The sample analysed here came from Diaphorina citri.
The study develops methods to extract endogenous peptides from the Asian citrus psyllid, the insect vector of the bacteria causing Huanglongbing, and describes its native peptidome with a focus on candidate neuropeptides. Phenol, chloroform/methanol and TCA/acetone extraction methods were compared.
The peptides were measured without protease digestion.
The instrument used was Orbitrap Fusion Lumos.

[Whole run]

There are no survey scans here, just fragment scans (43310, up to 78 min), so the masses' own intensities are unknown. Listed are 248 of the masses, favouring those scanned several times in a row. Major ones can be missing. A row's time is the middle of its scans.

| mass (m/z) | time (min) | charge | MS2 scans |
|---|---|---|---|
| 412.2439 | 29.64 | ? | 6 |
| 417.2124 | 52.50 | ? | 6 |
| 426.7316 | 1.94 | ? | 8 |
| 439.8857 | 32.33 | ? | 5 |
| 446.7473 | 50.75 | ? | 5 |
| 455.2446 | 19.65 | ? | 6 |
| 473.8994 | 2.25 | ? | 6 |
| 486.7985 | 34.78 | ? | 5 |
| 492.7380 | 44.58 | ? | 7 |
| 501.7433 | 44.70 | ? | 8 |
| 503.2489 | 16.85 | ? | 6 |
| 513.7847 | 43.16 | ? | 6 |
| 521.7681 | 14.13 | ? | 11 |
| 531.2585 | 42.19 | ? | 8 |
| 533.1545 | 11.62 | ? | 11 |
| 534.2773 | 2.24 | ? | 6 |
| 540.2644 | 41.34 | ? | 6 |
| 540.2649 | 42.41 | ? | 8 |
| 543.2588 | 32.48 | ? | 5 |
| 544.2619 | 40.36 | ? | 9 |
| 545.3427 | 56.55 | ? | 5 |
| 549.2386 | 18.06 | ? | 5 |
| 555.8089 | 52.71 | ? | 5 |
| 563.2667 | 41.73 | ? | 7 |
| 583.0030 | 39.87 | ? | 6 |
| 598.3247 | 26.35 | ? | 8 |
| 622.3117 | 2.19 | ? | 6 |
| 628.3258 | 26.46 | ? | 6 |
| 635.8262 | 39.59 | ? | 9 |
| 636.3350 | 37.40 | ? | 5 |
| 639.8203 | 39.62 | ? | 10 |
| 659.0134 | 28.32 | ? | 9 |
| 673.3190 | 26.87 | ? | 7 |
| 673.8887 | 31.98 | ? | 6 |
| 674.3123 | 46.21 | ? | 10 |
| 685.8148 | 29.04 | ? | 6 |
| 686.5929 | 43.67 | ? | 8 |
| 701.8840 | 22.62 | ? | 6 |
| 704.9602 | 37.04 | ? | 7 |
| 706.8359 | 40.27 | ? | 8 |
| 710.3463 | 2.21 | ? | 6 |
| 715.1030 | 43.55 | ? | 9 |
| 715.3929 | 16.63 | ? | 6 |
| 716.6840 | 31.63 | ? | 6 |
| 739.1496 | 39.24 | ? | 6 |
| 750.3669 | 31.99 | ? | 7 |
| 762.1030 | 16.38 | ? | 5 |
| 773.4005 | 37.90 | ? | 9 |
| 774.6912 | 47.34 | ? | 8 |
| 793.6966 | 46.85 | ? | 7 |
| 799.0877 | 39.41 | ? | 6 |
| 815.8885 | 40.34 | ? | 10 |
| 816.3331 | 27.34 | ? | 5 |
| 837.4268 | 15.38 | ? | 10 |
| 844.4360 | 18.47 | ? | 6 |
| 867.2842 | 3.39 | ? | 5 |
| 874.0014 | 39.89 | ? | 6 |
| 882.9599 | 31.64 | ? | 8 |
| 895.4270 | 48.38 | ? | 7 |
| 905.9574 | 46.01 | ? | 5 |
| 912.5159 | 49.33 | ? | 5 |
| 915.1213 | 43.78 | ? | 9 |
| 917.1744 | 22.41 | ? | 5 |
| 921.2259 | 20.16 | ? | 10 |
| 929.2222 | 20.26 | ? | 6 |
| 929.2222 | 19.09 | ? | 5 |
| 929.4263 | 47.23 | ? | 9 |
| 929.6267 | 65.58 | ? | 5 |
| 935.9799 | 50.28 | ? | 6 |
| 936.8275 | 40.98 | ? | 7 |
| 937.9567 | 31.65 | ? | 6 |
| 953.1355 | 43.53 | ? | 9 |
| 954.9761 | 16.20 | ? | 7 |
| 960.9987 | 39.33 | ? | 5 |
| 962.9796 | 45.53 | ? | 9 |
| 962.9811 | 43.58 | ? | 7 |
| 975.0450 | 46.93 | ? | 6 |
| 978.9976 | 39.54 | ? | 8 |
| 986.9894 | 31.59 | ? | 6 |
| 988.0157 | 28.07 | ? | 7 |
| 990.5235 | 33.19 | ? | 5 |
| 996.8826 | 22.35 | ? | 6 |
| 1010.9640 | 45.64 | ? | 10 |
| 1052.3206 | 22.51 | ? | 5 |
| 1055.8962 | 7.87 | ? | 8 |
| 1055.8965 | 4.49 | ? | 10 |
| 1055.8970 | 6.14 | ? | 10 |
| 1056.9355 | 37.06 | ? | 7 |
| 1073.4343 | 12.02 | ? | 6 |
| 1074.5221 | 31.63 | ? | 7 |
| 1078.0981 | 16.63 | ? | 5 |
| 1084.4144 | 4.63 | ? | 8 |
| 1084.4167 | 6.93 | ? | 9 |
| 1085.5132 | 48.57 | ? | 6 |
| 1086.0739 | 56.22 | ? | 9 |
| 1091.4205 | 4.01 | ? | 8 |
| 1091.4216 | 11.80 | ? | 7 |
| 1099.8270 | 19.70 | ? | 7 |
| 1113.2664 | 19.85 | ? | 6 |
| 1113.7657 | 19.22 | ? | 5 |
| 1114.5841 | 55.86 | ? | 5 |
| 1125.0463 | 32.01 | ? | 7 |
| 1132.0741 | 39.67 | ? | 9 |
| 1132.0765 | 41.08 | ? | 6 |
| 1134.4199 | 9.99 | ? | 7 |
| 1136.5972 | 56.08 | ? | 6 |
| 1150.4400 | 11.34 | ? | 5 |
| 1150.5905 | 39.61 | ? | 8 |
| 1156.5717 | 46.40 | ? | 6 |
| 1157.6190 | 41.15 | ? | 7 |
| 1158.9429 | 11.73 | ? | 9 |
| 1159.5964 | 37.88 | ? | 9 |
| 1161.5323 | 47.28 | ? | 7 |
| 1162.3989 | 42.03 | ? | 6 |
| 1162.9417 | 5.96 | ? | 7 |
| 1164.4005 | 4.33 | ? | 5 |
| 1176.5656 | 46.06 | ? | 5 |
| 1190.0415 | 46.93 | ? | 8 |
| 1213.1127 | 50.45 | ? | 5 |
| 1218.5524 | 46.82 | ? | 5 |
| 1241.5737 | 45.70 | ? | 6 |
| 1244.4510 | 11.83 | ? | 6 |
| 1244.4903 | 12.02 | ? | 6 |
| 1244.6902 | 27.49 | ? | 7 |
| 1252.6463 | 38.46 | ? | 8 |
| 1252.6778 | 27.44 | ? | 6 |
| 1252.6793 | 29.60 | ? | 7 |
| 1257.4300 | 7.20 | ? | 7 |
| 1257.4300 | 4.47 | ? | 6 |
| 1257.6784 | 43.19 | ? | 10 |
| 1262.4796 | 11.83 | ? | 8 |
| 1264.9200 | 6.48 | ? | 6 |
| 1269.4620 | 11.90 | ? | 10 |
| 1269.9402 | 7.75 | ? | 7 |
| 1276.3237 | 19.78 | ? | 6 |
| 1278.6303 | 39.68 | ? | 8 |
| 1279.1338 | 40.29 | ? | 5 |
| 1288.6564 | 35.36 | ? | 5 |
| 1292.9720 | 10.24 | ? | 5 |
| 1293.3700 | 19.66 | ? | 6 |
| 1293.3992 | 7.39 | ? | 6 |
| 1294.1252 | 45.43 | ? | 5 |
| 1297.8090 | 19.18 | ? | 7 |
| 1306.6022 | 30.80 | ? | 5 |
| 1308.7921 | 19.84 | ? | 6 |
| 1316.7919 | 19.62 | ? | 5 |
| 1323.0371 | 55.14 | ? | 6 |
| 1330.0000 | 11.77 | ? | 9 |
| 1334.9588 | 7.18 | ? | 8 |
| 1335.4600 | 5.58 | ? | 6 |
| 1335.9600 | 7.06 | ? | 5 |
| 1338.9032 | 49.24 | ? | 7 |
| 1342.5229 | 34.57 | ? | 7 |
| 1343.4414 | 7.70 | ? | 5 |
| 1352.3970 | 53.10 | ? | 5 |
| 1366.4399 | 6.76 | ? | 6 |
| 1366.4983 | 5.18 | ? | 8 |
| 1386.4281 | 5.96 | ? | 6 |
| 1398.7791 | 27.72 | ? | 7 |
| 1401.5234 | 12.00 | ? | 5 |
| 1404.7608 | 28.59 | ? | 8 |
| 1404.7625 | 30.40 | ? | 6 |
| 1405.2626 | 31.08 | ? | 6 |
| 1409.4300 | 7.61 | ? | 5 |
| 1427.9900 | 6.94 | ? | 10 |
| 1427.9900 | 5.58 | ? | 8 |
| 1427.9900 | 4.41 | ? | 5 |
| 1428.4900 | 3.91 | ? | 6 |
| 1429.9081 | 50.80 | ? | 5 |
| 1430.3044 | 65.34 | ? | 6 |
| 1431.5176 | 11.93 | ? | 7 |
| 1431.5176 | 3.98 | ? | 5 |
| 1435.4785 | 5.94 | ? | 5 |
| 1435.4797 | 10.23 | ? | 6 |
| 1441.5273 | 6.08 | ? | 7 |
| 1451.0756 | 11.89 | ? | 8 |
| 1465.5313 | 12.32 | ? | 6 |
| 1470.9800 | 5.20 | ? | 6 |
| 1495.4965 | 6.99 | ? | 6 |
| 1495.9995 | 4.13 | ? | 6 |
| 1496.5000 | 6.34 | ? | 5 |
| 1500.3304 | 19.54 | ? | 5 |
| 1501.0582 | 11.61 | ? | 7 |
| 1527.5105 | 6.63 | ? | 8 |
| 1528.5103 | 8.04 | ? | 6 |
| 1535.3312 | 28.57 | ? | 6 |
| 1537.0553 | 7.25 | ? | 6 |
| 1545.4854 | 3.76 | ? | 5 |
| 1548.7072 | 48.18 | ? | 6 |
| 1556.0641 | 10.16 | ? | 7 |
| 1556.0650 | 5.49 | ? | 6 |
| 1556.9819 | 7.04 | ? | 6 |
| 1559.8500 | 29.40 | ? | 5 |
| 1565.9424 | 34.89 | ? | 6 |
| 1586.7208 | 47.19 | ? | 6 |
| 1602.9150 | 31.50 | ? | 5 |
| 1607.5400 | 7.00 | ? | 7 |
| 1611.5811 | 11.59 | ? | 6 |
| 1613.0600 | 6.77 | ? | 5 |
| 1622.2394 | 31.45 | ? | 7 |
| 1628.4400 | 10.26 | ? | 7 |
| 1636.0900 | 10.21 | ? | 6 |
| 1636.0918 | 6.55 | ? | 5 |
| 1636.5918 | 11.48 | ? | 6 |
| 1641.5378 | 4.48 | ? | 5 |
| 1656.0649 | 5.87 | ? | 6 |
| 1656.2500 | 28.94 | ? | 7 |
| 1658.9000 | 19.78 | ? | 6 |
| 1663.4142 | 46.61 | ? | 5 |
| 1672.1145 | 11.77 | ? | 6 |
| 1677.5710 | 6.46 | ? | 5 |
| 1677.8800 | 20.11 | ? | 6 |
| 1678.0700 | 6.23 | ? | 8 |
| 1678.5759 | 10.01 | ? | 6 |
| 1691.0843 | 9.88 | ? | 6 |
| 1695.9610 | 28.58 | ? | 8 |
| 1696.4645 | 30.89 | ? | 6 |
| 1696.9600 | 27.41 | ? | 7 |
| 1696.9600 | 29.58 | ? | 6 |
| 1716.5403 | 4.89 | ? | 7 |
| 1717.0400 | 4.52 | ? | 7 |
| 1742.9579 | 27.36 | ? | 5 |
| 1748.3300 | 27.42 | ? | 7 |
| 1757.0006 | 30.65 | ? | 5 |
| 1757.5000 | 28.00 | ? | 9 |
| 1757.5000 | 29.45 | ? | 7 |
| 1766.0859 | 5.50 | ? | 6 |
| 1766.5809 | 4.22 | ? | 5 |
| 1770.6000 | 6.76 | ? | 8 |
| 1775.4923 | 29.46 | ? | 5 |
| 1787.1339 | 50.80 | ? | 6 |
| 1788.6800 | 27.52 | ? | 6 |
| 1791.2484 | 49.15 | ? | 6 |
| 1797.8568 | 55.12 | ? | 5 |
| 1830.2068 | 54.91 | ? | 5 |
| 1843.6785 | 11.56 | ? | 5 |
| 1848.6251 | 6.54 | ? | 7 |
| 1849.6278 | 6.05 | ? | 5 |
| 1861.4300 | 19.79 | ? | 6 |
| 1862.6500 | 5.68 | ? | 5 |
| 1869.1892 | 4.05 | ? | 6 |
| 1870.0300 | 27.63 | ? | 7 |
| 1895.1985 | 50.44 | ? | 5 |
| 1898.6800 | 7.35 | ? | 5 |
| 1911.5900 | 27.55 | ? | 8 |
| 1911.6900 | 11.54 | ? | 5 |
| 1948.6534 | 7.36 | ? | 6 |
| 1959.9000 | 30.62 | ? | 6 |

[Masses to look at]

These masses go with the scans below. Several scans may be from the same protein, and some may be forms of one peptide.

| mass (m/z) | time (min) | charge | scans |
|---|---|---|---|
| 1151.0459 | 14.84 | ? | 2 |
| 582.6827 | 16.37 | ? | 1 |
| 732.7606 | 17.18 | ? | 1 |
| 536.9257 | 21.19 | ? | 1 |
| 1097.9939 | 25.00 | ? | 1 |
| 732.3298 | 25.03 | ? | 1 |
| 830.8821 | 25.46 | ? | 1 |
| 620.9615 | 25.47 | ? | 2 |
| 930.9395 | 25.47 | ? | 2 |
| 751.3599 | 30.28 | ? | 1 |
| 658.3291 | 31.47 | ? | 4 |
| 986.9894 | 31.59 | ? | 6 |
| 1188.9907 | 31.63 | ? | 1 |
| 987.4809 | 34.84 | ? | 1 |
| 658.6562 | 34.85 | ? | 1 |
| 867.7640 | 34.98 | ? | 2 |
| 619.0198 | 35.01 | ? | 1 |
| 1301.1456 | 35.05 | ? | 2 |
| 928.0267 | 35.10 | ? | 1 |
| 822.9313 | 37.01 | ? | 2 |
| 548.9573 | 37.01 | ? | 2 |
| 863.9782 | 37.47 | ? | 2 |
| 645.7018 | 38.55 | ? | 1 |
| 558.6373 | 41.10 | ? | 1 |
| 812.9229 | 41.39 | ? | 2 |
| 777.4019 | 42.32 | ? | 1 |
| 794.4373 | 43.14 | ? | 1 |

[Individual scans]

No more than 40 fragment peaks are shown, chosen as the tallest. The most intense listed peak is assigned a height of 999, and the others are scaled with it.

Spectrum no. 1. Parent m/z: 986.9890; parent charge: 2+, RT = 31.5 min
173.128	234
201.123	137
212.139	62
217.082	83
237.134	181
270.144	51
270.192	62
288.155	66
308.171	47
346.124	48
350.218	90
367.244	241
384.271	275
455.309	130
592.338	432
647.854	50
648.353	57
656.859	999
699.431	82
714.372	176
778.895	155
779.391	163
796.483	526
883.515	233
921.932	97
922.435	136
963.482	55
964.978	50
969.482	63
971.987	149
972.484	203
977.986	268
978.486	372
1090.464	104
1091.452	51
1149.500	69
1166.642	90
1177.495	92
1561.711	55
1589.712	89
Interpreted peaks:
  173.128 a(2)
  201.123 b(2)
  217.082 int SE
  270.144 b(3)-H2O
  270.192 y(2)-NH3
  288.155 b(3)
  346.124 int SEE
  367.244 y(3)-NH3
  384.271 y(3)
  455.309 y(4)
  592.338 y(11)(2+)
  647.854 y(12)-H2O(2+)
  648.353 y(12)-H2O(2+) isotope
  656.859 y(12)(2+)
  699.431 y(6)
  714.372 y(13)(2+)
  778.895 y(14)(2+)
  779.391 y(14)(2+) isotope
  796.483 y(7)
  883.515 y(8)
  921.932 b(17)(2+)
  922.435 b(17)(2+) isotope
  977.986 prec-H2O(2+)
  978.486 prec-H2O(2+) isotope
  1090.464 b(10)
  1149.500 a(11)
  1166.642 y(11)-NH3
  1177.495 b(11)
  1561.711 a(15)
  1589.712 b(15)
Top candidate: SLSEEDEGSRSPPFAPRL-[Amidated], 0.99
Source protein: PBAN-type neuropeptides-like (LOC103516120, A0A1S4EJX7)

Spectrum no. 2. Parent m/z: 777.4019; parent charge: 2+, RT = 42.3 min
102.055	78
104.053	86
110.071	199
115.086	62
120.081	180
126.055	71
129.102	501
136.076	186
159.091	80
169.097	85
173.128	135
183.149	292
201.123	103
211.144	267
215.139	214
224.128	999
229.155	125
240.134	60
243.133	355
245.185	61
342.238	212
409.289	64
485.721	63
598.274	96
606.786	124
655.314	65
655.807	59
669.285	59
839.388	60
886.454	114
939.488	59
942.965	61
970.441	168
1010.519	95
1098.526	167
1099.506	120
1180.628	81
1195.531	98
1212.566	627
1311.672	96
Interpreted peaks:
  102.055 immonium E
  104.053 immonium M
  215.139 a(2)
  243.133 b(2)
  245.185 y(2)
  342.238 y(3)
  598.274 b(11)-NH3(2+)
  606.786 b(11)(2+)
  655.314 b(12)(2+)
  939.488 y(8)
  1010.519 y(9)
  1098.526 b(10)
  1180.628 y(11)
  1195.531 b(11)-NH3
  1212.566 b(11)
  1311.672 y(12)
Top candidate: LEMGLARDPDNPLL, 0.99
Source protein: PBAN-type neuropeptides-like (LOC103516120, A0A1S4EJX7)

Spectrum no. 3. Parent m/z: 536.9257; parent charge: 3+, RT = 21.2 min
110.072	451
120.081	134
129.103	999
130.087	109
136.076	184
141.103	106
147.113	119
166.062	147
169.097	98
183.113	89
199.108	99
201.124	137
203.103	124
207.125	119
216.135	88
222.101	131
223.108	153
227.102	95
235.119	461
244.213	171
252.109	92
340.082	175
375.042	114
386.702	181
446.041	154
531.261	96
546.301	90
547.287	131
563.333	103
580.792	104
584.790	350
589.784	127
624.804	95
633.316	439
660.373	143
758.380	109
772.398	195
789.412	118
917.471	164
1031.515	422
Interpreted peaks:
  110.072 immonium H
  201.124 a(2)
  547.287 y(5)
  584.790 y(10)(2+)
  624.804 y(11)-NH3(2+)
  633.316 y(11)(2+)
  660.373 y(6)
  789.412 y(7)
  917.471 y(8)
  1031.515 y(9)
Top candidate: IDDPHNQEIERGVS, 0.99
Source protein: Aconitate hydratase, mitochondrial (LOC103510188, A0A3Q0IZI1)

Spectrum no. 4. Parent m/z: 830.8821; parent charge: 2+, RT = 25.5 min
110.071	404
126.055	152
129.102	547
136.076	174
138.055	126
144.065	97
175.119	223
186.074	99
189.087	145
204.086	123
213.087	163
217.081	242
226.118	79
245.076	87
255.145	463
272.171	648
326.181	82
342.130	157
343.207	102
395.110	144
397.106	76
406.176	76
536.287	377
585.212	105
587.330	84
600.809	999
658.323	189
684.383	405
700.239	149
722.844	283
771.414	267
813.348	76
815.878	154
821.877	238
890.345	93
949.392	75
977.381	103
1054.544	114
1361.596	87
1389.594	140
Interpreted peaks:
  175.119 y(1)
  189.087 a(2)
  217.081 b(2)
  245.076 int ED
  255.145 y(2)-NH3
  272.171 y(2)
  326.181 y(3)-NH3
  343.207 y(3)
  536.287 y(10)(2+)
  587.330 y(5)
  600.809 y(11)(2+)
  658.323 y(12)(2+)
  684.383 y(6)
  722.844 y(13)(2+)
  771.414 y(7)
  821.877 prec-H2O(2+)
  890.345 b(8)
  977.381 b(9)
  1054.544 y(10)-NH3
  1361.596 a(13)
  1389.594 b(13)
Top candidate: SEEDEGSRSPPFAPR, 0.99
Source protein: PBAN-type neuropeptides-like (LOC103516120, A0A1S4EJX7)

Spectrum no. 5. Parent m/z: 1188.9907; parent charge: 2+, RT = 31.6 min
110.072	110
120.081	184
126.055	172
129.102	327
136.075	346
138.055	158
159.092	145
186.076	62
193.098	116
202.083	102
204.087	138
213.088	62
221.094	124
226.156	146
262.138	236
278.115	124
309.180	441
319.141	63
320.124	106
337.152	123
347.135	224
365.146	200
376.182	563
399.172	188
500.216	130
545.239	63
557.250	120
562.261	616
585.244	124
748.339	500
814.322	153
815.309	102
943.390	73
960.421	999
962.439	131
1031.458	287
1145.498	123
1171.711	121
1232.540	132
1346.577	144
Interpreted peaks:
  129.102 y(1)-H2O
  136.075 immonium Y
  159.092 immonium W
  193.098 a(2)
  202.083 int NS
  213.088 int PD
  221.094 b(2)
  262.138 y(2)
  278.115 b(3)
  337.152 a(4)
  347.135 b(4)-H2O
  365.146 b(4)
  376.182 y(3)
  545.239 y(4)-NH3
  562.261 y(4)
  585.244 int PDWW
  748.339 y(5)
  943.390 y(7)-NH3
  960.421 y(7)
  1031.458 y(8)
  1145.498 y(9)
  1232.540 y(10)
  1346.577 y(11)
Top candidate: YGGSYGGSSSQNSNAPDWWNDK, 0.99
Source protein: RNA helicase (LOC103510136, A0A3Q0IUZ6)

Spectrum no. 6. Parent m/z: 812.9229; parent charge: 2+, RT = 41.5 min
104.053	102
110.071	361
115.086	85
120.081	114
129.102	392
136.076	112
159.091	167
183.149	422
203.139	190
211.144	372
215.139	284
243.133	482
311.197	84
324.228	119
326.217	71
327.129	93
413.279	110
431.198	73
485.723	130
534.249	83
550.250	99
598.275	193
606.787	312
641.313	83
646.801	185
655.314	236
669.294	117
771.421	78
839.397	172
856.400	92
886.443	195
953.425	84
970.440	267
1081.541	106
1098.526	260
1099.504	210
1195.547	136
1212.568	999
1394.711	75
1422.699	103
Relative to scan 2, the neutral mass is about 71.04 Da heavier. The peaks in common include that scan's b(2), b(10), b(11), b(11)(2+) and b(12)(2+). Moved by the same mass: scan 2's y(3) to 413.279 (y(4) here).
Interpreted peaks:
  104.053 immonium M
  183.149 int PL-CO
  203.139 y(2)
  211.144 int PL
  215.139 a(2)
  243.133 b(2)
  324.228 int PLL
  327.129 int PDN
  413.279 y(4)
  431.198 b(4)
  598.275 b(11)-NH3(2+)
  606.787 b(11)(2+)
  646.801 b(12)-NH3(2+)
  655.314 b(12)(2+)
  771.421 b(7)
  886.443 b(8)
  1098.526 b(10)
  1195.547 b(11)-NH3
  1212.568 b(11)
  1394.711 a(13)
  1422.699 b(13)
Top candidate: LEMGLARDPDNPLLA, 0.99
Source protein: PBAN-type neuropeptides-like (LOC103516120, A0A1S4EJX7)

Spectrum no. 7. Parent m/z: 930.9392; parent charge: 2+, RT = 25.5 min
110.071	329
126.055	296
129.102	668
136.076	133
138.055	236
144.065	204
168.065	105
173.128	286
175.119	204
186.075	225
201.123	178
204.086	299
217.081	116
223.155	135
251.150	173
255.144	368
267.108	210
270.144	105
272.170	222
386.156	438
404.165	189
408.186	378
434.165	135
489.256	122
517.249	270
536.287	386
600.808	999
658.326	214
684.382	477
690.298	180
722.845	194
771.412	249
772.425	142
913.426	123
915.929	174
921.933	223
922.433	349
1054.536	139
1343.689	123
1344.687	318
Against scan 4, the neutral mass is about 200.11 Da heavier. Recurring here: that scan's y(1), y(2), y(6), y(7), y(10)(2+), y(11)(2+), y(12)(2+) and y(13)(2+).
Interpreted peaks:
  173.128 a(2)
  175.119 y(1)
  201.123 b(2)
  217.081 int SE
  255.144 y(2)-NH3
  270.144 b(3)-H2O
  272.170 y(2)
  536.287 y(10)(2+)
  600.808 y(11)(2+)
  658.326 y(12)(2+)
  684.382 y(6)
  722.845 y(13)(2+)
  771.412 y(7)
  921.933 prec-H2O(2+)
  922.433 prec-NH3(2+)
  1054.536 y(10)-NH3
Top candidate: SLSEEDEGSRSPPFAPR, 0.99
Source protein: PBAN-type neuropeptides-like (LOC103516120, A0A1S4EJX7)

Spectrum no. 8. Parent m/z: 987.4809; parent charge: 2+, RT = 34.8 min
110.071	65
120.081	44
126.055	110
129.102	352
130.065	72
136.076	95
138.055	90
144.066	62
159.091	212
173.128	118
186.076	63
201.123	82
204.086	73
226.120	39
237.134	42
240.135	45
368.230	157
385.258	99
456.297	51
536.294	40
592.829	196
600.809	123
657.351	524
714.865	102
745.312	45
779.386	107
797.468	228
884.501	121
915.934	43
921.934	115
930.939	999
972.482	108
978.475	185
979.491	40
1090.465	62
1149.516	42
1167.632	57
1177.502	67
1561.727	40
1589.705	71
Compared with scan 1, the neutral mass is about 0.98 Da heavier. Shared peaks include scan 1's b(2), b(10), b(11), b(15) and b(17)(2+). Shifted by that mass, divided by the ion's charge: that scan's y(3) to 385.258, y(4) to 456.297, y(7) to 797.468, y(8) to 884.501, y(11)(2+) to 592.829.
Interpreted peaks:
  120.081 immonium F
  173.128 a(2)
  201.123 b(2)
  368.230 y(3)-NH3
  385.258 y(3)
  456.297 y(4)
  592.829 y(11)(2+)
  657.351 y(12)(2+)
  714.865 y(13)(2+)
  779.386 y(14)(2+)
  797.468 y(7)
  884.501 y(8)
  921.934 b(17)(2+)
  978.475 prec-H2O(2+)
  1090.465 b(10)
  1167.632 y(11)-NH3
  1177.502 b(11)
  1589.705 b(15)
Top candidate: SLSEEDEGSRSPPFAPRL, 0.98
Source protein: PBAN-type neuropeptides-like (LOC103516120, A0A1S4EJX7)

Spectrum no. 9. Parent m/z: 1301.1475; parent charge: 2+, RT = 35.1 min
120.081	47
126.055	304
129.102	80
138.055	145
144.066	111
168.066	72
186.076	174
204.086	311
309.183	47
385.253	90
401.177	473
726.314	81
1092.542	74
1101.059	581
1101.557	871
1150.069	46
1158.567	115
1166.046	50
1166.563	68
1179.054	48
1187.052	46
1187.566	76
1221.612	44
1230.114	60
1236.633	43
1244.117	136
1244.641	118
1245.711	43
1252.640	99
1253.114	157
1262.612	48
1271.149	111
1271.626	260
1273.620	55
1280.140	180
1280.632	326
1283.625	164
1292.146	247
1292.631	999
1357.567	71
Interpreted peaks:
  120.081 immonium F
  385.253 y(3)
  401.177 b(3)
  726.314 b(6)
  1092.542 y(18)-NH3(2+)
  1101.059 y(18)(2+)
  1101.557 y(18)(2+) isotope
  1150.069 y(19)-NH3(2+)
  1158.567 y(19)(2+)
  1187.052 b(19)(2+)
  1236.633 y(20)(2+)
  1292.146 prec-H2O(2+)
  1292.631 prec-NH3(2+)
  1357.567 b(11)
Top candidate: ERDPNNPEEFEHLPRINERIP, 0.90
Source protein: Uncharacterized protein LOC103507178 isoform X1 (LOC103507178, A0A1S3CYT5)

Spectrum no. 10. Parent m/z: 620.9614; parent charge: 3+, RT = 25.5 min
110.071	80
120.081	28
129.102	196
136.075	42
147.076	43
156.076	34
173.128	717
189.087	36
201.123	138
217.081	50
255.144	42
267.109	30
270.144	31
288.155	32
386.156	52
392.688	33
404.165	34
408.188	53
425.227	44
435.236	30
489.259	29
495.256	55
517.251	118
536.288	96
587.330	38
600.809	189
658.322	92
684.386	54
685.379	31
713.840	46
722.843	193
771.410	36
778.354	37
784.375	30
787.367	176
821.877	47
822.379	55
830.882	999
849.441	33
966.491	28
The same neutral mass as scan 7, at another charge and at about the same time. Shared peaks include scan 7's b(2), y(6), y(7), y(10)(2+), y(11)(2+), y(12)(2+) and y(13)(2+).
Interpreted peaks:
  120.081 immonium F
  173.128 a(2)
  189.087 int SE-CO
  201.123 b(2)
  217.081 int SE
  255.144 y(2)-NH3
  270.144 b(3)-H2O
  288.155 b(3)
  536.288 y(10)(2+)
  587.330 y(5)
  600.809 y(11)(2+)
  658.322 y(12)(2+)
  684.386 y(6)
  713.840 y(13)-H2O(2+)
  722.843 y(13)(2+)
  771.410 y(7)
  778.354 y(14)-H2O(2+)
  787.367 y(14)(2+)
  821.877 y(15)-H2O(2+)
  822.379 y(15)-H2O(2+) isotope
  830.882 y(15)(2+)
Top candidate: SLSEEDEGSRSPPFAPR, 0.99
Source protein: PBAN-type neuropeptides-like (LOC103516120, A0A1S4EJX7)

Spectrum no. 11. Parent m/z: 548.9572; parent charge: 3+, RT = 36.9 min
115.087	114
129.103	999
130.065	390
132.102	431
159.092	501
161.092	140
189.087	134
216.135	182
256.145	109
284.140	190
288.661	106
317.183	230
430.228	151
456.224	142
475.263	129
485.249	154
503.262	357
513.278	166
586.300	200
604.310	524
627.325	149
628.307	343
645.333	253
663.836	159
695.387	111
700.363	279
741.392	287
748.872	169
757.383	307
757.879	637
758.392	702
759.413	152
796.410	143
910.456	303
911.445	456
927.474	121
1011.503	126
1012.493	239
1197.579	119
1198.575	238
Interpreted peaks:
  132.102 y(1)
  161.092 a(2)
  189.087 b(2)
  216.135 int SK
  256.145 int PW-CO
  284.140 int PW
  317.183 b(3)
  485.249 b(4)-H2O
  503.262 b(4)
  513.278 int LRNE
  586.300 b(5)-H2O
  604.310 b(5)
  627.325 y(5)-H2O
  628.307 y(5)-NH3
  645.333 y(5)
  700.363 b(11)(2+)
  741.392 y(6)-NH3
  748.872 b(12)-NH3(2+)
  757.383 b(12)(2+)
  796.410 int PWLRNE
  927.474 y(7)-NH3
Top candidate: TSKWTPWLRNENI, 0.99
Source protein: Neuropeptide CNMamide (A0A2U9PG59)

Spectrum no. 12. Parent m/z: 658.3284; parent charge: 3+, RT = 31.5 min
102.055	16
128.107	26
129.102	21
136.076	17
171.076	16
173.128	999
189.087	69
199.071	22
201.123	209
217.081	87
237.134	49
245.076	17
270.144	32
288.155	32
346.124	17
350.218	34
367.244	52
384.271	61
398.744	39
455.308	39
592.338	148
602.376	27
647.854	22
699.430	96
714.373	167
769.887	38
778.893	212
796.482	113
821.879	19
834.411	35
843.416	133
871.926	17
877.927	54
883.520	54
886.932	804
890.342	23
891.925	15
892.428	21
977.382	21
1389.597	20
Same neutral mass as scan 1, in a different charge state and at about the same time. Shared peaks include scan 1's y(3), y(4), y(6), y(7), y(8), y(11)(2+), y(13)(2+) and y(14)(2+).
Interpreted peaks:
  102.055 immonium E
  173.128 a(2)
  189.087 int SE-CO
  199.071 int SE-H2O
  201.123 b(2)
  217.081 int SE
  245.076 int ED
  270.144 b(3)-H2O
  288.155 b(3)
  346.124 int SEE
  350.218 y(6)(2+)
  367.244 y(3)-NH3
  384.271 y(3)
  398.744 y(7)(2+)
  455.308 y(4)
  592.338 y(11)(2+)
  602.376 y(5)
  647.854 y(12)-H2O(2+)
  699.430 y(6)
  714.373 y(13)(2+)
  769.887 y(14)-H2O(2+)
  778.893 y(14)(2+)
  796.482 y(7)
  834.411 y(15)-H2O(2+)
  843.416 y(15)(2+)
  877.927 y(16)-H2O(2+)
  883.520 y(8)
  886.932 y(16)(2+)
Top candidate: SLSEEDEGSRSPPFAPRL-[Amidated], 0.99
Source protein: PBAN-type neuropeptides-like (LOC103516120, A0A1S4EJX7)

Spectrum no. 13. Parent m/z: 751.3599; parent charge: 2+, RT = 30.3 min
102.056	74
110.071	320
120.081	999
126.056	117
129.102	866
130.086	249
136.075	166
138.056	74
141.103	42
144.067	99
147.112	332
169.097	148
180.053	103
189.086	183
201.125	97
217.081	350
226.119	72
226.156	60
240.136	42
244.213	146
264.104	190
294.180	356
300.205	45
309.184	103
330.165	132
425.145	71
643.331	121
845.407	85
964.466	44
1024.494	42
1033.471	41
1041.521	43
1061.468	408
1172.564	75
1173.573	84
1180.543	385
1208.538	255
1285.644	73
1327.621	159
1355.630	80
Interpreted peaks:
  102.056 immonium E
  120.081 immonium F
  129.102 y(1)-H2O
  130.086 y(1)-NH3
  147.112 y(1)
  189.086 a(2)
  217.081 b(2)
  294.180 y(2)
  330.165 b(3)
  643.331 y(10)(2+)
  1024.494 y(8)-NH3
  1033.471 a(9)
  1041.521 y(8)
  1061.468 b(9)
  1172.564 y(9)
  1173.573 y(9) isotope
  1180.543 a(10)
  1208.538 b(10)
  1285.644 y(10)
  1355.630 b(11)
Top candidate: SELMNRESNFFK, 0.99
Source protein: Alpha-crystallin B chain (LOC103518597, A0A1S4EMS5)

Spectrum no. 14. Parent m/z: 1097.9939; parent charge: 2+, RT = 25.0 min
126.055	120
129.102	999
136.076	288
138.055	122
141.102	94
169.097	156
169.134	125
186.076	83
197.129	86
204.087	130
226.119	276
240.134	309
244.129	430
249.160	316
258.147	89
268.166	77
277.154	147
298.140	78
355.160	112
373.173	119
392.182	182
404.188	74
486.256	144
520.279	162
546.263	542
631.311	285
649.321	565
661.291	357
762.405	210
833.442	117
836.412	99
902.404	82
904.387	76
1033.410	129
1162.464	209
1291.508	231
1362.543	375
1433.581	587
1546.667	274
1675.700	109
Interpreted peaks:
  136.076 immonium Y
  240.134 int KE-H2O
  244.129 int DK
  249.160 a(2)
  258.147 int KE
  277.154 b(2)
  355.160 int DKE-H2O
  373.173 int DKE
  392.182 b(3)
  404.188 y(3)
  486.256 int LDKE
  520.279 b(4)
  546.263 y(5)
  631.311 b(5)-H2O
  649.321 b(5)
  661.291 y(6)
  762.405 b(6)
  833.442 b(7)
  902.404 y(16)(2+)
  1033.410 y(9)
  1162.464 y(10)
  1291.508 y(11)
  1362.543 y(12)
  1433.581 y(13)
  1546.667 y(14)
  1675.700 y(15)
Top candidate: YLDKEIAAEEEQDDAARND, 0.99
Source protein: ATP synthase subunit b (Q0PXW9)

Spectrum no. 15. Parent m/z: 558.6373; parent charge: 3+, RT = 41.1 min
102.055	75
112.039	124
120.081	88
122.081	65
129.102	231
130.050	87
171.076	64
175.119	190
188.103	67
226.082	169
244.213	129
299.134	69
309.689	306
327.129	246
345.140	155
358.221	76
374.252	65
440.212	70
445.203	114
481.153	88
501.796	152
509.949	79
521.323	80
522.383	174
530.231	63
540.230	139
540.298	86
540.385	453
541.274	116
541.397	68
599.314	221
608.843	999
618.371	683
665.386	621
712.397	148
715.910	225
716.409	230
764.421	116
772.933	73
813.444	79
Interpreted peaks:
  102.055 a(1)
  120.081 immonium F
  130.050 b(1)
  175.119 y(1)
  226.082 b(2)-H2O
  309.689 y(5)(2+)
  327.129 b(3)-H2O
  345.140 b(3)
  374.252 y(3)
  440.212 b(4)-H2O
  501.796 y(8)(2+)
  521.323 y(4)
  608.843 y(10)(2+)
  618.371 y(5)
  665.386 y(11)(2+)
  715.910 y(12)(2+)
  716.409 y(12)(2+) isotope
  764.421 y(13)-NH3(2+)
  772.933 y(13)(2+)
Top candidate: [Acetyl]-SNTIVDRIDPFAKR, 0.99
Source protein: Serine/threonine-protein phosphatase 2A 56 kDa regulatory subunit epsilon isoform-like (LOC103515990, A0A3Q0JB73)

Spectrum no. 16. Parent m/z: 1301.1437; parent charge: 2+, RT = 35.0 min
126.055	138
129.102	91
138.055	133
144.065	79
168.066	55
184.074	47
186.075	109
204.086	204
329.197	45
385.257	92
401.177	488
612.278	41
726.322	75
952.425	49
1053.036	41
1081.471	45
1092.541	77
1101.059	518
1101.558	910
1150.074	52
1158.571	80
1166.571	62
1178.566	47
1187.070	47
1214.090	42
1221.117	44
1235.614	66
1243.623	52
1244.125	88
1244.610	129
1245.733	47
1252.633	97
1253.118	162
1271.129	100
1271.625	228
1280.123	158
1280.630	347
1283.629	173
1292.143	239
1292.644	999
Same precursor as scan 9 and at about the same time. The peaks in common include that scan's b(3), b(6), b(19)(2+), y(3), y(18)(2+) and y(19)(2+).
Interpreted peaks:
  385.257 y(3)
  401.177 b(3)
  612.278 b(5)
  726.322 b(6)
  952.425 b(8)
  1081.471 b(9)
  1092.541 y(18)-NH3(2+)
  1101.059 y(18)(2+)
  1101.558 y(18)(2+) isotope
  1150.074 y(19)-NH3(2+)
  1158.571 y(19)(2+)
  1178.566 b(19)-NH3(2+)
  1187.070 b(19)(2+)
  1243.623 b(20)(2+)
  1244.125 b(20)(2+) isotope
  1292.143 prec-H2O(2+)
  1292.644 prec-NH3(2+)
Top candidate: ERDPNNPEEFEHLPRINERIP, 0.90
Source protein: Uncharacterized protein LOC103507178 isoform X1 (LOC103507178, A0A1S3CYT5)

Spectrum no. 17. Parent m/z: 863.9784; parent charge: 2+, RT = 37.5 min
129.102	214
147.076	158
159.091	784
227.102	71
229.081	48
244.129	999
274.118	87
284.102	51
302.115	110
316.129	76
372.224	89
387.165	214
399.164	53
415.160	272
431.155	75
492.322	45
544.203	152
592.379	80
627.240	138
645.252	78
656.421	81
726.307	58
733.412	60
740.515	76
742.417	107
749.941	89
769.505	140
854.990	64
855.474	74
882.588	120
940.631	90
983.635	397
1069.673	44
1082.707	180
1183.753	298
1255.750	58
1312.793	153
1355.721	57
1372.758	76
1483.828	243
Interpreted peaks:
  147.076 y(1)
  159.091 immonium W
  227.102 y(2)-NH3
  229.081 b(2)
  244.129 y(2)
  274.118 int DW-CO
  302.115 int DW
  316.129 int WE
  372.224 y(3)
  387.165 a(3)
  415.160 b(3)
  431.155 int DWE
  492.322 y(8)(2+)
  544.203 b(4)
  592.379 y(10)(2+)
  627.240 b(5)-H2O
  645.252 b(5)
  656.421 y(5)
  726.307 b(6)-H2O
  733.412 b(12)-H2O(2+)
  742.417 b(12)(2+)
  749.941 y(12)(2+)
  769.505 y(6)
  882.588 y(7)
  983.635 y(8)
  1082.707 y(9)
  1183.753 y(10)
  1312.793 y(11)
  1355.721 b(11)
  1483.828 b(12)
Top candidate: [Acetyl]-ADWETVTILRKKPQ, 0.99
Source protein: Endothelial differentiation-related factor 1 homolog (LOC103513642, A0A1S3D8M3)

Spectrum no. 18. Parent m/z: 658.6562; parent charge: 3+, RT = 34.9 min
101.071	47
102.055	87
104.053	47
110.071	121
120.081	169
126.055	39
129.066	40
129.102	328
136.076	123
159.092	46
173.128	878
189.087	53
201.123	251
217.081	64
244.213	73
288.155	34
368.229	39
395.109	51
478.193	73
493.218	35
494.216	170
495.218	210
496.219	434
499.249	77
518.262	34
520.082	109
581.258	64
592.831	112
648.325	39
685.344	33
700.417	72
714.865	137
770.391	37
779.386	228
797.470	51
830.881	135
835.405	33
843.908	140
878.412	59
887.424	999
Same neutral mass as scan 8, in a different charge state and at about the same time. Recurring here: that scan's b(2), y(7), y(11)(2+), y(13)(2+) and y(14)(2+).
Interpreted peaks:
  102.055 immonium E
  120.081 immonium F
  173.128 a(2)
  189.087 int SE-CO
  201.123 b(2)
  217.081 int SE
  288.155 b(3)
  368.229 y(3)-NH3
  592.831 y(11)(2+)
  700.417 y(6)
  714.865 y(13)(2+)
  779.386 y(14)(2+)
  797.470 y(7)
  843.908 y(15)(2+)
  878.412 y(16)-H2O(2+)
  887.424 y(16)(2+)
Top candidate: SLSEEDEGSRSPPFAPRL, 0.90
Source protein: PBAN-type neuropeptides-like (LOC103516120, A0A1S4EJX7)

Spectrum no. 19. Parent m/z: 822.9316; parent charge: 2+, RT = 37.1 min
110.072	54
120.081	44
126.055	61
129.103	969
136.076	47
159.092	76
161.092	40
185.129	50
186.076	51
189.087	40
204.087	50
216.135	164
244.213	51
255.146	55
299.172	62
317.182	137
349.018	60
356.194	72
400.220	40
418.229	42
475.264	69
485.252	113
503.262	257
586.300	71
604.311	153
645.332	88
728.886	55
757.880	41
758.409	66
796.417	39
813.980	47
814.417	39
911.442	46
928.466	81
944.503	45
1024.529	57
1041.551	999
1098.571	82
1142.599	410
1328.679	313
The same neutral mass as scan 11, at another charge and at about the same time. Shared peaks include scan 11's b(2), b(3), b(4), b(5) and y(5).
Interpreted peaks:
  159.092 immonium W
  161.092 a(2)
  189.087 b(2)
  216.135 int SK
  299.172 b(3)-H2O
  317.182 b(3)
  475.264 a(4)
  485.252 b(4)-H2O
  503.262 b(4)
  586.300 b(5)-H2O
  604.311 b(5)
  645.332 y(5)
  728.886 y(11)(2+)
  758.409 y(6)
  796.417 int PWLRNE
  814.417 prec-NH3(2+)
  944.503 y(7)
  1024.529 y(8)-NH3
  1041.551 y(8)
  1142.599 y(9)
  1328.679 y(10)
Top candidate: TSKWTPWLRNENI, 0.99
Source protein: Neuropeptide CNMamide (A0A2U9PG59)

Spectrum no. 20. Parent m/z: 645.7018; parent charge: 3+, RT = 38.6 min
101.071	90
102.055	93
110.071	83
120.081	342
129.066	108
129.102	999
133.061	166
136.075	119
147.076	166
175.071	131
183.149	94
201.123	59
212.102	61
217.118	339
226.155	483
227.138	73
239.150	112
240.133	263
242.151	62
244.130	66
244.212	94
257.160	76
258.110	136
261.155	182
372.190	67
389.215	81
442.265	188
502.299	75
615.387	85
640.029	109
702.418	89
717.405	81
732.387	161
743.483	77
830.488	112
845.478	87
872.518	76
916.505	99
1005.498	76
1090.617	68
Interpreted peaks:
  101.071 immonium Q
  102.055 immonium E
  120.081 immonium F
  133.061 y(1)
  147.076 a(2)
  175.071 b(2)
  244.130 y(2)-NH3
  258.110 b(3)-H2O
  261.155 y(2)
  372.190 y(3)-NH3
  389.215 y(3)
  502.299 y(4)
  615.387 y(5)
  640.029 prec-NH3(3+)
  717.405 b(13)(2+)
  732.387 b(7)
  743.483 y(6)
  830.488 y(14)(2+)
  845.478 b(8)
  872.518 y(7)
  916.505 b(9)
  1090.617 y(9)
Top candidate: SSTSQKILAFEKLIQKN, 0.99
Source protein: Protein PXR1-like (LOC103507555, A0A3Q0IPI1)

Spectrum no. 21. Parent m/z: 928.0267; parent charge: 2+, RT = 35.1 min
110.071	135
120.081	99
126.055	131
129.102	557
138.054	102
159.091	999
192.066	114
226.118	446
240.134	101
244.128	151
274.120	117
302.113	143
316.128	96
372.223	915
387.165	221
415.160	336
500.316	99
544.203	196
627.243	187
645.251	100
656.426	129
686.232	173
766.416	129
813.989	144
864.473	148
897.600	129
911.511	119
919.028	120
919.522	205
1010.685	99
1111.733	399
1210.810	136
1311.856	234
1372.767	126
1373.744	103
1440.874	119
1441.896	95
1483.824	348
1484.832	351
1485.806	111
Relative to scan 17, the neutral mass is about 128.10 Da heavier. The peaks in common include scan 17's b(3), b(4), b(5) and b(12). Shifted by that mass: scan 17's y(2) to 372.223 (y(3) here), y(3) to 500.316 (y(4) here), y(6) to 897.600 (y(7) here), y(7) to 1010.685 (y(8) here), y(8) to 1111.733 (y(9) here).
Interpreted peaks:
  129.102 y(1)-H2O
  159.091 immonium W
  226.118 int PQ
  274.120 int DW-CO
  302.113 int DW
  316.128 int WE
  372.223 y(3)
  387.165 a(3)
  415.160 b(3)
  500.316 y(4)
  544.203 b(4)
  627.243 b(5)-H2O
  645.251 b(5)
  656.426 y(11)(2+)
  813.989 y(13)(2+)
  897.600 y(7)
  919.028 prec-H2O(2+)
  919.522 prec-NH3(2+)
  1010.685 y(8)
  1111.733 y(9)
  1210.810 y(10)
  1311.856 y(11)
  1440.874 y(12)
  1483.824 b(12)
  1484.832 b(12) isotope
Top candidate: [Acetyl]-ADWETVTILRKKPQK, 0.99
Source protein: Endothelial differentiation-related factor 1 homolog (LOC103513642, A0A1S3D8M3)

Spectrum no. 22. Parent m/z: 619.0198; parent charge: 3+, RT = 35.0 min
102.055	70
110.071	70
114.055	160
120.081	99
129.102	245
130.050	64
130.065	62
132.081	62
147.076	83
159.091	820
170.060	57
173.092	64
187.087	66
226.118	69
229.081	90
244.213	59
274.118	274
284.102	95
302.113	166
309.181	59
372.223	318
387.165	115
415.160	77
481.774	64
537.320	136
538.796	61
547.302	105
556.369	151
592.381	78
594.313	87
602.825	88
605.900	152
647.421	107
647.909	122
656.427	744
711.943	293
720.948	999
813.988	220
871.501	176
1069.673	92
The same neutral mass as scan 21, at another charge and at about the same time. Recurring here: scan 21's b(3), y(3), y(11)(2+) and y(13)(2+).
Interpreted peaks:
  102.055 immonium E
  114.055 b(1)
  129.102 y(1)-H2O
  159.091 immonium W
  226.118 int PQ
  229.081 b(2)
  274.118 int DW-CO
  302.113 int DW
  372.223 y(3)
  387.165 a(3)
  415.160 b(3)
  556.369 y(9)(2+)
  605.900 y(10)(2+)
  647.421 y(11)-H2O(2+)
  647.909 y(11)-NH3(2+)
  656.427 y(11)(2+)
  711.943 y(12)-H2O(2+)
  720.948 y(12)(2+)
  813.988 y(13)(2+)
  871.501 y(14)(2+)
Top candidate: [Acetyl]-ADWETVTILRKKPQK, 0.99
Source protein: Endothelial differentiation-related factor 1 homolog (LOC103513642, A0A1S3D8M3)

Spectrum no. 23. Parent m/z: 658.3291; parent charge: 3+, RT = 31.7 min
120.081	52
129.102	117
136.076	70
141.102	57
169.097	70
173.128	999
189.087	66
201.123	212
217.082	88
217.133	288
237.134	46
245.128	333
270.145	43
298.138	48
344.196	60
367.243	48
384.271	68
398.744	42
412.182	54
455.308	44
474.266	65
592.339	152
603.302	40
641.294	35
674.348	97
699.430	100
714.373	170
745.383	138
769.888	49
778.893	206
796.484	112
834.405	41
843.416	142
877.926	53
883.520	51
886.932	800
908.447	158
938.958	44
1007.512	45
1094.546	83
The same neutral mass as scan 1, at another charge and at about the same time. The peaks in common include that scan's y(3), y(4), y(6), y(7), y(8), y(11)(2+), y(13)(2+) and y(14)(2+).
Interpreted peaks:
  120.081 immonium F
  141.102 int AP-CO
  169.097 int AP
  173.128 a(2)
  189.087 int SE-CO
  201.123 b(2)
  217.082 int SE
  217.133 int PF-CO
  245.128 int PF
  270.145 b(3)-H2O
  367.243 y(3)-NH3
  384.271 y(3)
  398.744 y(7)(2+)
  455.308 y(4)
  592.339 y(11)(2+)
  699.430 y(6)
  714.373 y(13)(2+)
  769.888 y(14)-H2O(2+)
  778.893 y(14)(2+)
  796.484 y(7)
  834.405 y(15)-H2O(2+)
  843.416 y(15)(2+)
  877.926 y(16)-H2O(2+)
  883.520 y(8)
  886.932 y(16)(2+)
Top candidate: SLSEEDEGSRSPPFAPRL-[Amidated], 0.99
Source protein: PBAN-type neuropeptides-like (LOC103516120, A0A1S4EJX7)

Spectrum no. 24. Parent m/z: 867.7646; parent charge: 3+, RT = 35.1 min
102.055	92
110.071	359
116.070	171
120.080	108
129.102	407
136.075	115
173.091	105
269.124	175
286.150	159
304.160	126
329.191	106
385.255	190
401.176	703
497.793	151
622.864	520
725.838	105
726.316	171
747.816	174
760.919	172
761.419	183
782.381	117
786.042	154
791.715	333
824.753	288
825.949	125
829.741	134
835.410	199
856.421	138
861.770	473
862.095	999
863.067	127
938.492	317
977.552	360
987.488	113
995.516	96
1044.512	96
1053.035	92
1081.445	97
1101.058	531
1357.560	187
Same neutral mass as scan 16, at another charge and at about the same time. Shared peaks include scan 16's b(3), b(6), y(3) and y(18)(2+).
Interpreted peaks:
  102.055 a(1)
  110.071 immonium H
  116.070 y(1)
  120.080 immonium F
  269.124 b(2)-NH3
  286.150 b(2)
  385.255 y(3)
  401.176 b(3)
  497.793 y(8)(2+)
  622.864 y(10)(2+)
  726.316 b(6)
  747.816 b(12)(2+)
  760.919 y(12)(2+)
  761.419 y(12)(2+) isotope
  824.753 y(20)(3+)
  861.770 prec-H2O(3+)
  862.095 prec-NH3(3+)
  938.492 y(15)(2+)
  977.552 y(8)-NH3
  987.488 b(16)(2+)
  995.516 y(16)(2+)
  1081.445 b(9)
  1101.058 y(18)(2+)
  1357.560 b(11)
Top candidate: ERDPNNPEEFEHLPRINERIP, 0.99
Source protein: Uncharacterized protein LOC103507178 isoform X1 (LOC103507178, A0A1S3CYT5)

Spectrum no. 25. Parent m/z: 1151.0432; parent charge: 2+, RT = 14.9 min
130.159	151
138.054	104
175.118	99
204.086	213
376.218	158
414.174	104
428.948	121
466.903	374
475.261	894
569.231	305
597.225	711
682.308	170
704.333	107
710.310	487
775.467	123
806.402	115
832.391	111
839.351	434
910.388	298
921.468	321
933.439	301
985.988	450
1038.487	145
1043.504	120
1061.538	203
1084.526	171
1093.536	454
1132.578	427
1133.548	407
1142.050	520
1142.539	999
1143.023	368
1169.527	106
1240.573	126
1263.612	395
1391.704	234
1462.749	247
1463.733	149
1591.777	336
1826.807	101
Interpreted peaks:
  475.261 y(4)
  569.231 a(5)
  597.225 b(5)
  704.333 y(6)
  710.310 b(6)
  832.391 y(7)
  839.351 b(7)
  910.388 b(8)
  921.468 y(16)(2+)
  933.439 y(8)
  985.988 y(17)(2+)
  1038.487 b(9)
  1043.504 y(18)(2+)
  1061.538 y(9)
  1084.526 b(19)(2+)
  1132.578 y(10)
  1142.050 prec-H2O(2+)
  1142.539 prec-NH3(2+)
  1169.527 b(10)
  1240.573 b(11)
  1263.612 y(11)
  1391.704 y(12)
  1462.749 y(13)
  1591.777 y(14)
Top candidate: SQDEHIEAKMAKTQNDGKRD, 0.99
Source protein: Uncharacterized protein LOC103513992 (LOC103513992, A0A1S3D998)

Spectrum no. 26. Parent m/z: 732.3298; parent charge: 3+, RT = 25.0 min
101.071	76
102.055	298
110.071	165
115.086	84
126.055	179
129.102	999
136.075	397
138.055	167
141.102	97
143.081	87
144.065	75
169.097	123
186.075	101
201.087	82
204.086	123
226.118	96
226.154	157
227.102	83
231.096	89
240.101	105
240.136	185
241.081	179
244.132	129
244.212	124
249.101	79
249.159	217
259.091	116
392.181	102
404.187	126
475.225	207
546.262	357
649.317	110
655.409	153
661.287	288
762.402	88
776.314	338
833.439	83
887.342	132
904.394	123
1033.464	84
The same neutral mass as scan 14, in a different charge state and at about the same time. Recurring here: scan 14's b(3), b(5), b(6), b(7), y(3), y(5) and y(6).
Interpreted peaks:
  101.071 immonium Q
  102.055 immonium E
  136.075 immonium Y
  249.159 a(2)
  392.181 b(3)
  404.187 y(3)
  475.225 y(4)
  546.262 y(5)
  649.317 b(5)
  661.287 y(6)
  762.402 b(6)
  776.314 y(7)
  833.439 b(7)
  887.342 y(8)-NH3
Top candidate: YLDKEIAAEEEQDDAARND, 0.99
Source protein: ATP synthase subunit b (Q0PXW9)

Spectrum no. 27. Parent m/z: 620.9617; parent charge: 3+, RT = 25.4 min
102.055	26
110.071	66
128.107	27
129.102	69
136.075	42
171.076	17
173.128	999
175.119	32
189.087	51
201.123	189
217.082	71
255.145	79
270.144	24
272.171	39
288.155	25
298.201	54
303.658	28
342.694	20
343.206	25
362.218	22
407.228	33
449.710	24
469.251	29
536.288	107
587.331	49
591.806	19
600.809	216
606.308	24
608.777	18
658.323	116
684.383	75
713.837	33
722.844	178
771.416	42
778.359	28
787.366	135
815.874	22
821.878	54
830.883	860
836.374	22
The same neutral mass as scan 7, in a different charge state and at about the same time. The peaks in common include scan 7's y(1), y(2), y(6), y(7), y(10)(2+), y(11)(2+), y(12)(2+) and y(13)(2+).
Interpreted peaks:
  102.055 immonium E
  173.128 a(2)
  175.119 y(1)
  189.087 int SE-CO
  201.123 b(2)
  217.082 int SE
  255.145 y(2)-NH3
  270.144 b(3)-H2O
  272.171 y(2)
  288.155 b(3)
  342.694 y(6)(2+)
  343.206 y(3)
  536.288 y(10)(2+)
  587.331 y(5)
  591.806 y(11)-H2O(2+)
  600.809 y(11)(2+)
  658.323 y(12)(2+)
  684.383 y(6)
  713.837 y(13)-H2O(2+)
  722.844 y(13)(2+)
  771.416 y(7)
  778.359 y(14)-H2O(2+)
  787.366 y(14)(2+)
  821.878 y(15)-H2O(2+)
  830.883 y(15)(2+)
Top candidate: SLSEEDEGSRSPPFAPR, 0.99
Source protein: PBAN-type neuropeptides-like (LOC103516120, A0A1S4EJX7)

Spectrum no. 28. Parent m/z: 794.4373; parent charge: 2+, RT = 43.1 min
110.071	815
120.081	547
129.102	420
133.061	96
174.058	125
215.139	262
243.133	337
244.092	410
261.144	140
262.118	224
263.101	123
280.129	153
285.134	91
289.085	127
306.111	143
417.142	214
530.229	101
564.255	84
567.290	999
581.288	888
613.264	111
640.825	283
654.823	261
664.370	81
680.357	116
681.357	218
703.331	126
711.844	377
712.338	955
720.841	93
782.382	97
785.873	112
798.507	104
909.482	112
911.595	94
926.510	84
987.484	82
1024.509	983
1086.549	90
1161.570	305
Interpreted peaks:
  174.058 b(1)
  243.133 y(2)-H2O
  261.144 y(2)
  289.085 b(2)
  417.142 b(3)
  530.229 b(4)
  613.264 b(5)-H2O
  664.370 b(11)(2+)
  712.338 b(6)-H2O
  987.484 b(8)
  1086.549 b(9)
Top candidate: [Acetyl]-MDQITVKEVKILE, 0.99
Source protein: Spectrin alpha chain (LOC103516242, A0A1S3DD98)
Likely co-fragmented peptide: IELSRFYDHFNF (2+), giving y(2) 280.129, y(4) 564.255, b(7) 909.482, b(8) 1024.509, b(9) 1161.570

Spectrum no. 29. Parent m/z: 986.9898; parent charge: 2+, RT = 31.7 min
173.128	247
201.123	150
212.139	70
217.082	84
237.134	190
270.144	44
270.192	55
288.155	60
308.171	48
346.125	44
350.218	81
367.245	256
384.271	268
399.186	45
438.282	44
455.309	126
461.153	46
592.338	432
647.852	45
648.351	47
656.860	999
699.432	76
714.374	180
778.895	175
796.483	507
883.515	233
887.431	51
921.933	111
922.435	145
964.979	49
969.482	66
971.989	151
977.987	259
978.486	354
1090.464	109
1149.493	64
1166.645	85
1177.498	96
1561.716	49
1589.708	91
Same neutral mass as scan 23, at another charge and at about the same time. The peaks in common include that scan's y(3), y(4), y(6), y(7), y(8), y(11)(2+), y(13)(2+) and y(14)(2+).
Interpreted peaks:
  173.128 a(2)
  201.123 b(2)
  217.082 int SE
  270.144 b(3)-H2O
  270.192 y(2)-NH3
  288.155 b(3)
  346.125 int SEE
  367.245 y(3)-NH3
  384.271 y(3)
  399.186 b(4)-H2O
  438.282 y(4)-NH3
  455.309 y(4)
  461.153 int SEED
  592.338 y(11)(2+)
  647.852 y(12)-H2O(2+)
  648.351 y(12)-NH3(2+)
  656.860 y(12)(2+)
  699.432 y(6)
  714.374 y(13)(2+)
  778.895 y(14)(2+)
  796.483 y(7)
  883.515 y(8)
  921.933 b(17)(2+)
  922.435 b(17)(2+) isotope
  977.987 prec-H2O(2+)
  978.486 prec-H2O(2+) isotope
  1090.464 b(10)
  1166.645 y(11)-NH3
  1177.498 b(11)
  1561.716 a(15)
  1589.708 b(15)
Top candidate: SLSEEDEGSRSPPFAPRL-[Amidated], 0.99
Source protein: PBAN-type neuropeptides-like (LOC103516120, A0A1S4EJX7)

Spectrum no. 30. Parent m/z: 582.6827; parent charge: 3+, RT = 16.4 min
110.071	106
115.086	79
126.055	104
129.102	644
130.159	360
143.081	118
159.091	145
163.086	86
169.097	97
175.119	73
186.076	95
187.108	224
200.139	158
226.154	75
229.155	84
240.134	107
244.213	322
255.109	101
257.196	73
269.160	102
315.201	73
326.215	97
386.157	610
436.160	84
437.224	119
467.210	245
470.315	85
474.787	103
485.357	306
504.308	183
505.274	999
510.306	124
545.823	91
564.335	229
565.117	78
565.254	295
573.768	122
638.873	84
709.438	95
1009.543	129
Interpreted peaks:
  115.086 a(2)
  143.081 b(2)
  240.134 y(3)-H2O
  474.787 b(11)(2+)
  510.306 b(12)(2+)
  545.823 b(13)(2+)
  709.438 b(8)
Top candidate: AAAAKKPAAPAAAAAKKPAA, 0.45 / AAPAAAAKKPAAPAAAAAKK, 0.40
Source protein: Late histone H1-like (LOC103516822, A0A3Q0J918), if the peptide is right

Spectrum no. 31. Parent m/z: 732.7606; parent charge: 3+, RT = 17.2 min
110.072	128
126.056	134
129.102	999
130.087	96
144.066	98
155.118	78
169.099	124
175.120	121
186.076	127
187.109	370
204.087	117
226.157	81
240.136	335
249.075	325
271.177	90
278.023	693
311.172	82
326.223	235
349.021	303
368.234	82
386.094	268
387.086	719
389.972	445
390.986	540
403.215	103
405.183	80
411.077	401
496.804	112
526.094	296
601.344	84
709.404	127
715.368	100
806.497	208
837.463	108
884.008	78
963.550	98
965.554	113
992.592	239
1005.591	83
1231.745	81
Interpreted peaks:
  169.099 y(2)-H2O
  187.109 y(2)
  240.136 y(3)-H2O
  271.177 b(3)
  311.172 b(7)-NH3(2+)
  368.234 b(4)
  496.804 y(11)(2+)
  709.404 b(8)
  837.463 b(9)
  963.550 y(21)(2+)
  965.554 b(10)
  992.592 y(11)
  1005.591 b(22)(2+)
  1231.745 y(14)
Top candidate: KAAPAQAAQKPAAPAAAKKPAAPA, 0.90
Source protein: Late histone H1-like (LOC103516822, A0A3Q0J918)

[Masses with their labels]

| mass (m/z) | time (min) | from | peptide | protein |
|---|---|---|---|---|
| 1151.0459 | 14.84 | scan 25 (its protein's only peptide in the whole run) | SQDEHIEAKMAKTQNDGKRD | Uncharacterized protein LOC103513992 (A0A1S3D998) (rests on one peptide) |
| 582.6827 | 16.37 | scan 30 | AAAAKKPAAPAAAAAKKPAA (only a guess) | Late histone H1-like (A0A3Q0J918), if the peptide is right |
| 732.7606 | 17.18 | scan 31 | KAAPAQAAQKPAAPAAAKKPAAPA | Late histone H1-like (A0A3Q0J918) |
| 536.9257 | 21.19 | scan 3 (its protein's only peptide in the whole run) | IDDPHNQEIERGVS | Aconitate hydratase, mitochondrial (A0A3Q0IZI1) (rests on one peptide) |
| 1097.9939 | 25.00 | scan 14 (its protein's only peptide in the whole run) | YLDKEIAAEEEQDDAARND | ATP synthase subunit b (Q0PXW9) (rests on one peptide) |
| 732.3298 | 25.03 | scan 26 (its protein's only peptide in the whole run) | YLDKEIAAEEEQDDAARND | ATP synthase subunit b (Q0PXW9) (rests on one peptide) |
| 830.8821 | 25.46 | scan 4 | SEEDEGSRSPPFAPR | PBAN-type neuropeptides-like (A0A1S4EJX7) |
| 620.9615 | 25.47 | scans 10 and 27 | SLSEEDEGSRSPPFAPR | PBAN-type neuropeptides-like (A0A1S4EJX7) |
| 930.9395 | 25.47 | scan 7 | SLSEEDEGSRSPPFAPR | PBAN-type neuropeptides-like (A0A1S4EJX7) |
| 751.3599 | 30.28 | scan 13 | SELMNRESNFFK | Alpha-crystallin B chain (A0A1S4EMS5) |
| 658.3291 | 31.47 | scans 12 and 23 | SLSEEDEGSRSPPFAPRL-[Amidated] | PBAN-type neuropeptides-like (A0A1S4EJX7) |
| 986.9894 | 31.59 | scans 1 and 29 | SLSEEDEGSRSPPFAPRL-[Amidated] | PBAN-type neuropeptides-like (A0A1S4EJX7) |
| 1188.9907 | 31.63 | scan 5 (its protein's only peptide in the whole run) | YGGSYGGSSSQNSNAPDWWNDK | RNA helicase (A0A3Q0IUZ6) (rests on one peptide) |
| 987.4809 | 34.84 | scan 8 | SLSEEDEGSRSPPFAPRL | PBAN-type neuropeptides-like (A0A1S4EJX7) |
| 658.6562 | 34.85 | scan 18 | SLSEEDEGSRSPPFAPRL | PBAN-type neuropeptides-like (A0A1S4EJX7) |
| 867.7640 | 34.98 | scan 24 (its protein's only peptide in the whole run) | ERDPNNPEEFEHLPRINERIP | Uncharacterized protein LOC103507178 isoform X1 (A0A1S3CYT5) (rests on one peptide) |
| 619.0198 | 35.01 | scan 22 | [Acetyl]-ADWETVTILRKKPQK | Endothelial differentiation-related factor 1 homolog (A0A1S3D8M3) |
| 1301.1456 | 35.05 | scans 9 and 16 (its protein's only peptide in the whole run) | ERDPNNPEEFEHLPRINERIP | Uncharacterized protein LOC103507178 isoform X1 (A0A1S3CYT5) (rests on one peptide) |
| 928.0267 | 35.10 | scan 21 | [Acetyl]-ADWETVTILRKKPQK | Endothelial differentiation-related factor 1 homolog (A0A1S3D8M3) |
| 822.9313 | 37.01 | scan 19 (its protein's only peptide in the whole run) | TSKWTPWLRNENI | Neuropeptide CNMamide (A0A2U9PG59) (rests on one peptide) |
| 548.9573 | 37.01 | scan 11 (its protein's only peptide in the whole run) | TSKWTPWLRNENI | Neuropeptide CNMamide (A0A2U9PG59) (rests on one peptide) |
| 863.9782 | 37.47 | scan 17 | [Acetyl]-ADWETVTILRKKPQ | Endothelial differentiation-related factor 1 homolog (A0A1S3D8M3) |
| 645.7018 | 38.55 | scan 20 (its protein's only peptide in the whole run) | SSTSQKILAFEKLIQKN | Protein PXR1-like (A0A3Q0IPI1) (rests on one peptide) |
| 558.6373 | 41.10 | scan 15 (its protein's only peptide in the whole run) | [Acetyl]-SNTIVDRIDPFAKR | Serine/threonine-protein phosphatase 2A 56 kDa regulatory subunit epsilon isoform-like (A0A3Q0JB73) (rests on one peptide) |
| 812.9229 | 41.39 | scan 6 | LEMGLARDPDNPLLA | PBAN-type neuropeptides-like (A0A1S4EJX7) |
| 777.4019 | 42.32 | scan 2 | LEMGLARDPDNPLL | PBAN-type neuropeptides-like (A0A1S4EJX7) |
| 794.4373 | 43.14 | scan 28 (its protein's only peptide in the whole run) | [Acetyl]-MDQITVKEVKILE | Spectrin alpha chain (A0A1S3DD98) (rests on one peptide) |

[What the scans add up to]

- Scans 1, 2, 4, 6, 7, 8, 10, 12, 18, 23, 27 and 29: 5 peptides of PBAN-type neuropeptides-like (LOC103516120, A0A1S4EJX7). These scans cover residues 51-65 and 146-163 of its 200 residues.
- Scans 17, 21 and 22: 2 peptides of Endothelial differentiation-related factor 1 homolog (LOC103513642, A0A1S3D8M3). These scans cover residues 2-16 of its 145 residues.